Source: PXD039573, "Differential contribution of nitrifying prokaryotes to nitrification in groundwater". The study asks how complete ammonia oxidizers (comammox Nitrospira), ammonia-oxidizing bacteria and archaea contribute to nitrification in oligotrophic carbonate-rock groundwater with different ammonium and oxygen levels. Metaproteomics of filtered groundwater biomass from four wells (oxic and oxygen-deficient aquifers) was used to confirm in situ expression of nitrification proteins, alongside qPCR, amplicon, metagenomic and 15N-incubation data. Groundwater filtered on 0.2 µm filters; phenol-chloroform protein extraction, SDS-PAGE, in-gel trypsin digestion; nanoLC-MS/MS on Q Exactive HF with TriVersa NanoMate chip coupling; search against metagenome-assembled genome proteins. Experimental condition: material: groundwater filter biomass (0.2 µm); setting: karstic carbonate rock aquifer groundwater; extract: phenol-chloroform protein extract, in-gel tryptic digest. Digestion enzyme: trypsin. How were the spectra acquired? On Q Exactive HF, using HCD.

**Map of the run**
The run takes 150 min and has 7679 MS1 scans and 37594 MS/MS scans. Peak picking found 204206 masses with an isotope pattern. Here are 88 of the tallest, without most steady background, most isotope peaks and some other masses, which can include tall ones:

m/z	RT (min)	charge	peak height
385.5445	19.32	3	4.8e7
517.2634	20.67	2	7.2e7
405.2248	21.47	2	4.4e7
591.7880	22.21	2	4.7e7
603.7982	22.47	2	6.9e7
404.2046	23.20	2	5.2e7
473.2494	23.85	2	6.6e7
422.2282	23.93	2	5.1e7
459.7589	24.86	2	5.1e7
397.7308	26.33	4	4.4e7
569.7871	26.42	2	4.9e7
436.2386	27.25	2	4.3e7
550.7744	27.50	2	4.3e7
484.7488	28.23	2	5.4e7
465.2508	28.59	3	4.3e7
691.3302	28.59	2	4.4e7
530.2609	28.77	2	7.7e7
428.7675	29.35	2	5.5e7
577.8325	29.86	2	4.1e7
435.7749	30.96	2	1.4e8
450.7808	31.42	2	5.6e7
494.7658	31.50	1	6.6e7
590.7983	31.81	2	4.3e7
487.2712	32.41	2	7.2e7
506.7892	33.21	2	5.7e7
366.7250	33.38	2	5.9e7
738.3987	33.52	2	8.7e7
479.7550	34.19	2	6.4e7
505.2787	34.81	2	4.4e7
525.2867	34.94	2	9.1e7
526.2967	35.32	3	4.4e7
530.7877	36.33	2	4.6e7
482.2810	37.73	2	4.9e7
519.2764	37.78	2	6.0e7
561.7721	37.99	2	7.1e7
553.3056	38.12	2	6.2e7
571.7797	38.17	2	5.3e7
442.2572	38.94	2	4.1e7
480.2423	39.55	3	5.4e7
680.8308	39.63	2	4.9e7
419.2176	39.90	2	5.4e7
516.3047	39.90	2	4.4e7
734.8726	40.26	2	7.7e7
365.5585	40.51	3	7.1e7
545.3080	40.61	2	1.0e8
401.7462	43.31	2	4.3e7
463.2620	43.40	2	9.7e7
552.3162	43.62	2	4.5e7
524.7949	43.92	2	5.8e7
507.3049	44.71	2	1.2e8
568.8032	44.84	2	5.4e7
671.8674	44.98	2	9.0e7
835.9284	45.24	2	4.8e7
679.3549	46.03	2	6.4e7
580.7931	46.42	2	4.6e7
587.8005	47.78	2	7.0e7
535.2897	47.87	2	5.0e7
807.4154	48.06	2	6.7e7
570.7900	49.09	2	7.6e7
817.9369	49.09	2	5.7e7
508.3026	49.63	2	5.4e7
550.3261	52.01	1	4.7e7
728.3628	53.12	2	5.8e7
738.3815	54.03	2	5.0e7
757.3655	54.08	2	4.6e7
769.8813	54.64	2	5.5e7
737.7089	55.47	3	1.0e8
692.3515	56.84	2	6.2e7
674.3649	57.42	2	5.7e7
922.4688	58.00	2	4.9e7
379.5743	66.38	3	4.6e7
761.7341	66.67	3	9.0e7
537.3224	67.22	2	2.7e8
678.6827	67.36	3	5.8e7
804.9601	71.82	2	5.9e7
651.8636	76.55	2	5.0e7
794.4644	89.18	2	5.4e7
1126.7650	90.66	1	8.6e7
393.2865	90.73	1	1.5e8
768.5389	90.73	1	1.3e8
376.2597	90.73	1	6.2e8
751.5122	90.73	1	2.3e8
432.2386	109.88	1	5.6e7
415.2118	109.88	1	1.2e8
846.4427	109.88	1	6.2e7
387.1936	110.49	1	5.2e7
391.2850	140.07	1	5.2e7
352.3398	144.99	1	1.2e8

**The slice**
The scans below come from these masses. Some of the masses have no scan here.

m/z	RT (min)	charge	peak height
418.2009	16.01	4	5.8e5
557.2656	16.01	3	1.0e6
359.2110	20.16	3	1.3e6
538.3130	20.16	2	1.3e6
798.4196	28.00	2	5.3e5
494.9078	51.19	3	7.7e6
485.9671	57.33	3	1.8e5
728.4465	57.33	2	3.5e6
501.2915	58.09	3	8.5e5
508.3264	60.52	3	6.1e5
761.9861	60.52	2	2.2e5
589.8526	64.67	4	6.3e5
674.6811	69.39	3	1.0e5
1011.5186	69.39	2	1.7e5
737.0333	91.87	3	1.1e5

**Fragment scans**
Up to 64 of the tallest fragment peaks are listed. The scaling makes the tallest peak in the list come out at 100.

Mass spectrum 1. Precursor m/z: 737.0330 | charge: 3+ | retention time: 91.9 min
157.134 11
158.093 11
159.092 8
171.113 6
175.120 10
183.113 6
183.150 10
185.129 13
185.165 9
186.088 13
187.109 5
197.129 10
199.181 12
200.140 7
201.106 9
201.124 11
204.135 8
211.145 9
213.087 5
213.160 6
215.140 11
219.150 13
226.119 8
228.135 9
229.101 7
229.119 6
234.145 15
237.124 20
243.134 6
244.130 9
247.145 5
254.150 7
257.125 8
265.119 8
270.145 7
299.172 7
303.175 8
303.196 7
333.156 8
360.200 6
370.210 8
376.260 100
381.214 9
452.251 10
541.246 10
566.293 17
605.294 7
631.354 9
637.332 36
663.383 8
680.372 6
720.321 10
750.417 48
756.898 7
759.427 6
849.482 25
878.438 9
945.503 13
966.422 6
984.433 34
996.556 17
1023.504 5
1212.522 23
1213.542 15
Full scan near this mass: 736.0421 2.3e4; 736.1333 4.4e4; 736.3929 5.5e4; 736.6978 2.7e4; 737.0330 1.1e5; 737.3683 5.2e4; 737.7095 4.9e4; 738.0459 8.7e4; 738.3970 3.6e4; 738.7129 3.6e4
Fragment assignments: 234.15 [y2] | 237.12 [a2] | 257.13 [internal ANA] | 265.12 [b2] | 299.17 [internal IAN] | 333.16 [internal NAF] | 370.21 [internal IANA] | 381.21 [y3] | 452.25 [y4] | 541.25 [b9++] | 566.29 [y5] | 637.33 [y6] | 750.42 [y7] | 849.48 [y8] | 966.42 [b8-H2O] | 984.43 [b8] | 996.56 [y9] | 1212.52 [b10]
ID: TYDKFDVDPMFVIANAFSK via the M+1 peak
P(correct): 99%

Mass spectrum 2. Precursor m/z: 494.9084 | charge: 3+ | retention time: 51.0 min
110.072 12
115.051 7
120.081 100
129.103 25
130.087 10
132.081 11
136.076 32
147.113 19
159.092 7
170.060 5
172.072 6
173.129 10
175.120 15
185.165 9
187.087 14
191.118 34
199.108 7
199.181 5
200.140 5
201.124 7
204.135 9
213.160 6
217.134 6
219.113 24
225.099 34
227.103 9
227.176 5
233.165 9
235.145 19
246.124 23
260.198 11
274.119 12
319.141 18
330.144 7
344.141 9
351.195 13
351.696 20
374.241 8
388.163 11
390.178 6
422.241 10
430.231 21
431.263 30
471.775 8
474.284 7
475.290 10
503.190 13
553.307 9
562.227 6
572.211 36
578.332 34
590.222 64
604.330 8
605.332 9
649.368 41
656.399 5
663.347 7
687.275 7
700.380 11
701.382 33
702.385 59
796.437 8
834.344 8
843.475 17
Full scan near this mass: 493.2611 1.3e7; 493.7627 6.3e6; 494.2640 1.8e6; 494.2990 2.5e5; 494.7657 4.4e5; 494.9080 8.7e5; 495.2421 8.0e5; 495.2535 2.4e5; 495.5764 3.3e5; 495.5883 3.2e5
Fragment assignments: 110.07 [immonium H] | 120.08 [immonium F] | 129.10 [y1-H2O] | 130.09 [y1-NH3] | 136.08 [immonium Y] | 147.11 [y1] | 172.07 [internal GN] | 191.12 [internal FA-CO] | 219.11 [internal FA] | 225.10 [b2] | 260.20 [y2] | 319.14 [internal FGN] | 344.14 [b6++] | 374.24 [y3] | 388.16 [b3] | 390.18 [internal AFGN] | 431.26 [y4] | 503.19 [b4] | 562.23 [a5] | 572.21 [b5-H2O] | 578.33 [y5] | 590.22 [b5] | 649.37 [y6] | 687.28 [b6] | 796.44 [y7] | 834.34 [b7]
ID: SHYDSPFAFGNLK
P(correct): 75%
Alternatives: anything else - 25%

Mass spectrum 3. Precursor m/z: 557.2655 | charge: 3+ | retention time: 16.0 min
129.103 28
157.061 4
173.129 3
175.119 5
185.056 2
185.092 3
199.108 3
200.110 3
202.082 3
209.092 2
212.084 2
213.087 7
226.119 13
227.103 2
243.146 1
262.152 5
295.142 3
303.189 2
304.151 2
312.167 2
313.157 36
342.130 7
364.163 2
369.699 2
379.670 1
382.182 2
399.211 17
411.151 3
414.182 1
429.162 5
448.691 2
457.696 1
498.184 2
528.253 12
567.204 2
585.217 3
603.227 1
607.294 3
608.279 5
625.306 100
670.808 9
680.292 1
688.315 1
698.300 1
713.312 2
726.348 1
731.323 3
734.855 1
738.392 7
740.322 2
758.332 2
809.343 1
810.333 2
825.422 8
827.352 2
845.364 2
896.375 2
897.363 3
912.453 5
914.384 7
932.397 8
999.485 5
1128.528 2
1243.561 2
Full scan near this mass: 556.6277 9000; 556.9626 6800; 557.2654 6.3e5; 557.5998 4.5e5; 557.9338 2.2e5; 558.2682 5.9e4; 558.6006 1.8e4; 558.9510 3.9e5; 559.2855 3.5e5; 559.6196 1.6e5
Fragment assignments: 175.12 [y1] | 185.06 [b2-NH3] | 185.09 [internal PD-CO] | 199.11 [internal PE-CO] | 200.11 [y3++] | 202.08 [b2] | 209.09 [internal PE-H2O] | 213.09 [internal PD] | 227.10 [internal PE] | 243.15 [internal NK] | 262.15 [y2] | 304.15 [y5-H2O++] | 312.17 [b3-H2O] | 313.16 [y5++] | 342.13 [internal PDE] | 364.16 [internal PEH] | 369.70 [y6++] | 379.67 [b7++] | 382.18 [y3-NH3] | 399.21 [y3] | 414.18 [b8-H2O++] | 429.16 [internal PDES] | 457.70 [b9-H2O++] | 528.25 [y4] | 603.23 [internal PDESSS] | 607.29 [y5-H2O] | 608.28 [y5-NH3] | 625.31 [y5] | 670.81 [y12++] | 726.35 [y13-NH3++] | 734.86 [y13++] | 738.39 [y6] | 740.32 [b7-H2O] | 758.33 [b7] | 825.42 [y7] | 827.35 [b8-H2O] | 845.36 [b8] | 912.45 [y8] | 914.38 [b9-H2O] | 932.40 [b9] | 999.49 [y9] | 1128.53 [y10] | 1243.56 [y11]
ID: SNKPDESSSLPEHSR
P(correct): 75%
Alternatives: anything else - 25%

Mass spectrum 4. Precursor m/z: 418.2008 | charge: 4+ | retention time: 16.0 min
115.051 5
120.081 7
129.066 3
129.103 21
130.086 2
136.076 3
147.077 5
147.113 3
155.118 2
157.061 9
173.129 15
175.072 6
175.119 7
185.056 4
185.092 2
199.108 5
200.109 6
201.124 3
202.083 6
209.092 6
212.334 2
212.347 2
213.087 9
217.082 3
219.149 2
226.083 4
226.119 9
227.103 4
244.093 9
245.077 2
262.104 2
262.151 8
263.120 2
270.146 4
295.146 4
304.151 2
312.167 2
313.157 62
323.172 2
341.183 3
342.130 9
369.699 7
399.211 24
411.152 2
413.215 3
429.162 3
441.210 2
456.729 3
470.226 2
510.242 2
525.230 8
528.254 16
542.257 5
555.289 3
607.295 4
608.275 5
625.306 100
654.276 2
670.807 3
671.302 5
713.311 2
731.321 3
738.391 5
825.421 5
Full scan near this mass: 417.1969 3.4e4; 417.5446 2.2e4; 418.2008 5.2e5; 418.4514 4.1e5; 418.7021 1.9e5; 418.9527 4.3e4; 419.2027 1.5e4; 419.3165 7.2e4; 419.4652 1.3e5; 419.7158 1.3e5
Fragment assignments: 147.08 [internal SS-CO] | 157.06 [internal SS-H2O] | 173.13 [internal SL-CO] | 175.07 [internal SS] | 175.12 [y1] | 185.06 [b2-NH3] | 185.09 [internal PD-CO] | 199.11 [internal PE-CO] | 200.11 [y3++] | 201.12 [internal SL] | 202.08 [b2] | 209.09 [internal PE-H2O] | 213.09 [internal PD] | 217.08 [internal ES] | 227.10 [internal PE] | 244.09 [internal SSS-H2O] | 245.08 [internal DE] | 262.10 [internal SSS] | 262.15 [y2] | 263.12 [b5-NH3++] | 304.15 [y5-H2O++] | 312.17 [b3-H2O] | 313.16 [y5++] | 341.18 [internal KPD] | 342.13 [internal PDE] | 369.70 [y6++] | 399.21 [y3] | 413.22 [y7++] | 429.16 [internal PDES] | 456.73 [y8++] | 470.23 [internal KPDE] | 510.24 [y4-H2O] | 525.23 [b5-NH3] | 528.25 [y4] | 542.26 [b5] | 607.30 [y5-H2O] | 608.28 [y5-NH3] | 625.31 [y5] | 654.28 [b6-NH3] | 670.81 [y12++] | 671.30 [b6] | 738.39 [y6] | 825.42 [y7]
ID: SNKPDESSSLPEHSR
P(correct): 75%
Alternatives: anything else - 25%

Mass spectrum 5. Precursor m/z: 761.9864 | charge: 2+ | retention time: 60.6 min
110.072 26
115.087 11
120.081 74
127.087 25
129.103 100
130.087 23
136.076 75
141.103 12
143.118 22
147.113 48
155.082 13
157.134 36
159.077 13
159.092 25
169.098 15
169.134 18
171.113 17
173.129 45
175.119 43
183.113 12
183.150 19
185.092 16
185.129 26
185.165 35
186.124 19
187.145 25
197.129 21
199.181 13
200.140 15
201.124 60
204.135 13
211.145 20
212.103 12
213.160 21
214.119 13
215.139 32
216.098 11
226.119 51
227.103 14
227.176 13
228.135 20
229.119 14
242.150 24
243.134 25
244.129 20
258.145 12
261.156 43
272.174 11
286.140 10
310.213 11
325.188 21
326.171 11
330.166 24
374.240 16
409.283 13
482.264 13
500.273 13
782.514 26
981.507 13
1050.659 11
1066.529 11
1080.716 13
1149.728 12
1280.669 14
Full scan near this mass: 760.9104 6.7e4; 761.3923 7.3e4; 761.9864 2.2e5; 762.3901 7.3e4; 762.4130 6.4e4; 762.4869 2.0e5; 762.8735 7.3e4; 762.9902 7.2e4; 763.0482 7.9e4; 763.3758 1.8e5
Fragment assignments: 129.10 [y1-H2O] | 130.09 [y1-NH3] | 147.11 [y1] | 173.13 [a2] | 183.11 [b2-H2O] | 201.12 [b2] | 244.13 [y2-NH3] | 261.16 [y2] | 310.21 [internal PIV] | 330.17 [b3] | 374.24 [y3] | 409.28 [internal PIVV] | 482.26 [b5-H2O] | 500.27 [b5] | 782.51 [y7] | 1050.66 [b10] | 1080.72 [y10] | 1149.73 [b11]
ID: SLELGLKPIVVINK
P(correct): 99%

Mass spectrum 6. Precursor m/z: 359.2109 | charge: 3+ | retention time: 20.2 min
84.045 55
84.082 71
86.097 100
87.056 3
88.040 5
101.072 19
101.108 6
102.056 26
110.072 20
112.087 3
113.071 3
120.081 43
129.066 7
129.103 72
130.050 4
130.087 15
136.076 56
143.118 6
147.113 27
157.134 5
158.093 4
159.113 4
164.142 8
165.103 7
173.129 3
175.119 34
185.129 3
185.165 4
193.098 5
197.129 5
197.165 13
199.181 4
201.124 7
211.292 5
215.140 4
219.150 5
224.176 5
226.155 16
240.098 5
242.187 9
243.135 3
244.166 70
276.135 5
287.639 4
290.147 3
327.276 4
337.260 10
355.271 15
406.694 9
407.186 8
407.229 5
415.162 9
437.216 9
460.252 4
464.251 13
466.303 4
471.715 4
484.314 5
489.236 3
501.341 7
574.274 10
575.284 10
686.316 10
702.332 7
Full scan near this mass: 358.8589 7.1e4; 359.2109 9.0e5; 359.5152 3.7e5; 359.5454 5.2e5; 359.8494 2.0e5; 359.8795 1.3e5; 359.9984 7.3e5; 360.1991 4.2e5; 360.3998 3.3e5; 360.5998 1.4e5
Fragment assignments: 84.05 [immonium E-H2O] | 84.08 [immonium K-NH3] | 86.10 [immonium L/I] | 101.07 [immonium Q] | 101.11 [a1] | 102.06 [immonium E] | 129.10 [y1-H2O] | 130.09 [y1-NH3] | 136.08 [immonium Y] | 147.11 [y1] | 224.18 [b2-H2O] | 226.16 [y2-H2O] | 242.19 [b2] | 244.17 [y2] | 327.28 [a3] | 337.26 [b3-H2O] | 355.27 [b3] | 407.23 [y3] | 464.25 [y4] | 466.30 [b4-H2O] | 484.31 [b4] | 575.28 [y5-NH3]
ID: KLIEQGYPK
P(correct): 99%

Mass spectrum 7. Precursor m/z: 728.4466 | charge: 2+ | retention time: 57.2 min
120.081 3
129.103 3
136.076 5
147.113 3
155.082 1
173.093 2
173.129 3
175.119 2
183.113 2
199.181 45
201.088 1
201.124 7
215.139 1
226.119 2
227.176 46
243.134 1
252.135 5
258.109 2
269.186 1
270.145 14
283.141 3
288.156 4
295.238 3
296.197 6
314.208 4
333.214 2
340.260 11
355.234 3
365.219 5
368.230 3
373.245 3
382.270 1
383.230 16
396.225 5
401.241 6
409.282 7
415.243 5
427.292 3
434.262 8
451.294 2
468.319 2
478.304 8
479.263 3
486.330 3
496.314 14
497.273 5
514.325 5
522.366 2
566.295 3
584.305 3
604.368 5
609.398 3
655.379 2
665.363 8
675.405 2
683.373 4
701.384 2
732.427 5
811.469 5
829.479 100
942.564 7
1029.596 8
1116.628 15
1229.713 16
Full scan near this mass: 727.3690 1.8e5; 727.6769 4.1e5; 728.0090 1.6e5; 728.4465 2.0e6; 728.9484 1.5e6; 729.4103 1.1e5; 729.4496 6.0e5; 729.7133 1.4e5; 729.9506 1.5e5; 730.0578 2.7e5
Fragment assignments: 129.10 [y1-H2O] | 147.11 [y1] | 155.08 [internal PG] | 173.13 [internal LS-CO] | 183.11 [internal LS-H2O] | 199.18 [a2] | 201.12 [internal LS] | 215.14 [internal IT] | 226.12 [internal PGA] | 227.18 [b2] | 270.15 [internal LSS-H2O] | 283.14 [internal PGAG] | 288.16 [internal LSS] | 296.20 [internal ILS-H2O] | 314.21 [internal ILS] | 333.21 [y3] | 340.26 [b3] | 396.23 [internal PGAGI] | 401.24 [internal ILSS] | 409.28 [b4-H2O] | 415.24 [y9++] | 427.29 [b4] | 434.26 [y4] | 486.33 [a5] | 496.31 [b5-H2O] | 497.27 [internal PGAGIT] | 514.33 [b5] | 604.37 [y6] | 609.40 [b6-H2O] | 675.41 [y7] | 732.43 [y8] | 811.47 [y9-H2O] | 829.48 [y9] | 942.56 [y10] | 1029.60 [y11] | 1116.63 [y12] | 1229.71 [y13]
ID: IILSSIPGAGITSVK
P(correct): 99%

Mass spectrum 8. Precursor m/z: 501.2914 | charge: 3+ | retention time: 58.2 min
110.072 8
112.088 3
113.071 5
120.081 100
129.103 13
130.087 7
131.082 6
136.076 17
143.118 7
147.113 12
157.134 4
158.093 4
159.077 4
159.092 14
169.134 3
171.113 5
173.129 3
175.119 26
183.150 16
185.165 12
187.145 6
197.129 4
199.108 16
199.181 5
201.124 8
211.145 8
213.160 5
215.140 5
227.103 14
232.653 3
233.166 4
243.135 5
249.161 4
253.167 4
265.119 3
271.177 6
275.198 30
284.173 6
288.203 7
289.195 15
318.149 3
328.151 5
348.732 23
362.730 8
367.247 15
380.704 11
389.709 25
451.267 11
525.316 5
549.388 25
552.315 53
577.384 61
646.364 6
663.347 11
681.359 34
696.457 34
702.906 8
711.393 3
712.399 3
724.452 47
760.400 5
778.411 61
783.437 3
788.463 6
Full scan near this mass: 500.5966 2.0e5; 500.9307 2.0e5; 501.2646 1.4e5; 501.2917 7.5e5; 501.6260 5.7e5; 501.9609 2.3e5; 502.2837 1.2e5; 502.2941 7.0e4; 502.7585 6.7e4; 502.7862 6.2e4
Fragment assignments: 112.09 [immonium R-NH3] | 120.08 [immonium F] | 136.08 [immonium Y] | 158.09 [y1-NH3] | 175.12 [y1] | 183.15 [a2] | 199.11 [internal PE-CO] | 211.15 [b2] | 227.10 [internal PE] | 232.65 [b4++] | 265.12 [internal TY] | 271.18 [y2-NH3] | 288.20 [y2] | 289.20 [b5++] | 328.15 [internal PET] | 362.73 [b6++] | 367.25 [b3] | 380.70 [y6-H2O++] | 389.71 [y6++] | 451.27 [y3] | 549.39 [a5] | 552.32 [y4] | 577.38 [b5] | 646.36 [y10++] | 663.35 [y5-H2O] | 681.36 [y5] | 696.46 [a6] | 702.91 [y11++] | 724.45 [b6] | 760.40 [y6-H2O] | 778.41 [y6]
ID: PIRPIFPETYLR
P(correct): 99%

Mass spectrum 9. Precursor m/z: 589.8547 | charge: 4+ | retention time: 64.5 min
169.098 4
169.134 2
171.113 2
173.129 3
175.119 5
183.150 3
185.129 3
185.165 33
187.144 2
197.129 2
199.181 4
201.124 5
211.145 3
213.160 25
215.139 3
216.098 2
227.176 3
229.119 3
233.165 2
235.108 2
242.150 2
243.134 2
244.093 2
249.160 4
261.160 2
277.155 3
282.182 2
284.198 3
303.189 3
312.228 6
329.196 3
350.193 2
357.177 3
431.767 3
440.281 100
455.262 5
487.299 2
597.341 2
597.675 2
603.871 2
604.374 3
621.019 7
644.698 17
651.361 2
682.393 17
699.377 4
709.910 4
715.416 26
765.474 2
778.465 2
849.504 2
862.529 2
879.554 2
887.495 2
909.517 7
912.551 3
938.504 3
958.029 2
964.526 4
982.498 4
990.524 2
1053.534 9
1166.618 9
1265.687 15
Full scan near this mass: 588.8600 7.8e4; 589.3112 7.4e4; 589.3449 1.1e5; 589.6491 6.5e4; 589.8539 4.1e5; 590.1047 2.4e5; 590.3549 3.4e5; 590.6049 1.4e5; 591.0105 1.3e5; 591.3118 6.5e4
Fragment assignments: 169.10 [internal PA] | 175.12 [y1] | 185.13 [internal IA] | 185.17 [a2] | 199.18 [internal LL-CO] | 201.12 [internal LD-CO] | 213.16 [b2] | 216.10 [internal TN] | 227.18 [internal LL] | 229.12 [internal LD] | 282.18 [internal PAL] | 284.20 [internal VIA] | 312.23 [b3] | 329.20 [y3] | 431.77 [y8-NH3++] | 440.28 [y8++] | 597.34 [y16+++] | 597.68 [y16+++ M+1] | 603.87 [y11++] | 604.37 [y11++ M+1] | 621.02 [y17+++] | 644.70 [y18+++] | 682.39 [y19+++] | 709.91 [y13++] | 715.42 [y20+++] | 765.47 [y7-NH3] | 862.53 [y8-NH3] | 879.55 [y8] | 958.03 [y18-NH3++]
ID: VIVIAATNRPDVLDPALLRPGR
P(correct): 90%

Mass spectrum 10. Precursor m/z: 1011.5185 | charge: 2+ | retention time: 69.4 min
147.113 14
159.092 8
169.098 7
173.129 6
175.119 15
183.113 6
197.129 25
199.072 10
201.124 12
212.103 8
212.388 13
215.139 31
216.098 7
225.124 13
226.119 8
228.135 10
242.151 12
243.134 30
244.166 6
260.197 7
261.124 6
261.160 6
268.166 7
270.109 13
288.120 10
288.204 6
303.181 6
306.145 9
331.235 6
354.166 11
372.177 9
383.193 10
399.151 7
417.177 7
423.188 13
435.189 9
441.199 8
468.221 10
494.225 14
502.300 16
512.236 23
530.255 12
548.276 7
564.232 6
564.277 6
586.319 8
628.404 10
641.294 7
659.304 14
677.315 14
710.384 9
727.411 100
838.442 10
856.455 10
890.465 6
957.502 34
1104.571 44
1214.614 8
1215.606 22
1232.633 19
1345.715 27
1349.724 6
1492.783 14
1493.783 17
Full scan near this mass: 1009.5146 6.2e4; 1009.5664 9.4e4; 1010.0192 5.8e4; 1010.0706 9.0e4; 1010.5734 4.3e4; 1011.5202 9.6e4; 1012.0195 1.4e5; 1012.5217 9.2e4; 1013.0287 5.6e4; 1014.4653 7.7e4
Fragment assignments: 147.11 [y1] | 215.14 [a2] | 225.12 [b2-H2O] | 226.12 [internal PQ] | 242.15 [internal LQ] | 243.13 [b2] | 260.20 [y2] | 261.16 [internal FL] | 270.11 [internal ESA-H2O] | 288.12 [internal ESA] | 306.15 [internal SAF] | 331.24 [y3] | 354.17 [b3-H2O] | 372.18 [b3] | 435.19 [internal ESAF] | 441.20 [b4-H2O] | 468.22 [internal PQGNA] | 502.30 [y5] | 512.24 [b5-H2O] | 659.30 [b6-H2O] | 677.32 [b6] | 710.38 [y7-NH3] | 727.41 [y7] | 838.44 [y8-H2O] | 856.46 [y8] | 957.50 [y9] | 1104.57 [y10] | 1214.61 [y11-H2O] | 1215.61 [y11-NH3] | 1232.63 [y11] | 1345.72 [y12] | 1492.78 [y13] | 1493.78 [y13 M+1]
ID: EIESAFLQFTEPQGNALK
P(correct): 99%

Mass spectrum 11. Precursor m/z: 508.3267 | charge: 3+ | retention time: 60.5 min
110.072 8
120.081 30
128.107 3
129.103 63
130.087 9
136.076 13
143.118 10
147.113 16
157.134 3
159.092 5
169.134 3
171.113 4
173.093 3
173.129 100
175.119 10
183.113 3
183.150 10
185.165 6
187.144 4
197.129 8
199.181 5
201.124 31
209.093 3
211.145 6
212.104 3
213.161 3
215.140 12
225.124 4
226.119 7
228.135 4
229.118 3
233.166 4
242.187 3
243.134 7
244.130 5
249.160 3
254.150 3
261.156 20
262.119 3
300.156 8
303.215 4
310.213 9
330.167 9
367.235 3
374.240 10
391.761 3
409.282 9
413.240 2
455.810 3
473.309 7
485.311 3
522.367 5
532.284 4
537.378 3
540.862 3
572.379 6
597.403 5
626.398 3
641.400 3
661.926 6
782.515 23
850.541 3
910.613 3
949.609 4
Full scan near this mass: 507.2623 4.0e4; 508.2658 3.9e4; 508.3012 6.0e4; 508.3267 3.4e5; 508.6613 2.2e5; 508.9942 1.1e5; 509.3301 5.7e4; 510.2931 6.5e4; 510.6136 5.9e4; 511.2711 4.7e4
Same neutral mass as scan 5, at another charge and at about the same time. Shared peaks include that scan's b2, b3, y1, y2, y3 and y7.
Fragment assignments: 129.10 [y1-H2O] | 130.09 [y1-NH3] | 143.12 [internal LG-CO] | 147.11 [y1] | 171.11 [internal LG] | 173.13 [a2] | 183.11 [b2-H2O] | 183.15 [internal PI-CO] | 185.17 [internal IV-CO] | 201.12 [b2] | 211.15 [internal PI] | 213.16 [internal IV] | 215.14 [internal LE-CO] | 225.12 [internal LE-H2O] | 228.14 [internal IN] | 242.19 [internal LK] | 243.13 [internal LE] | 244.13 [y2-NH3] | 261.16 [y2] | 300.16 [internal ELG] | 310.21 [internal PIV] | 330.17 [b3] | 374.24 [y3] | 391.76 [y7++] | 409.28 [internal PIVV] | 413.24 [internal LELG] | 455.81 [y8++] | 473.31 [y4] | 522.37 [internal PIVVI] | 540.86 [y10++] | 572.38 [y5] | 597.40 [y11++] | 661.93 [y12++] | 782.52 [y7] | 910.61 [y8]
ID: SLELGLKPIVVINK
P(correct): 99%

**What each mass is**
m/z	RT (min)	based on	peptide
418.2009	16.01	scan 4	SNKPDESSSLPEHSR (uncertain)
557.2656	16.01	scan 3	SNKPDESSSLPEHSR (uncertain)
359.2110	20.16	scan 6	KLIEQGYPK
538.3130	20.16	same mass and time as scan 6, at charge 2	KLIEQGYPK
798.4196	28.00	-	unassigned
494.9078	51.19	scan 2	SHYDSPFAFGNLK (uncertain)
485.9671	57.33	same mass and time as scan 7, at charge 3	IILSSIPGAGITSVK
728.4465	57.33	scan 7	IILSSIPGAGITSVK
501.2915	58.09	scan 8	PIRPIFPETYLR
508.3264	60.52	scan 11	SLELGLKPIVVINK
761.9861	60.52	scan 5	SLELGLKPIVVINK
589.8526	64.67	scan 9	VIVIAATNRPDVLDPALLRPGR
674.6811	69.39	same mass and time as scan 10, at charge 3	EIESAFLQFTEPQGNALK
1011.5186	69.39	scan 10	EIESAFLQFTEPQGNALK
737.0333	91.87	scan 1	TYDKFDVDPMFVIANAFSK via the M+1 peak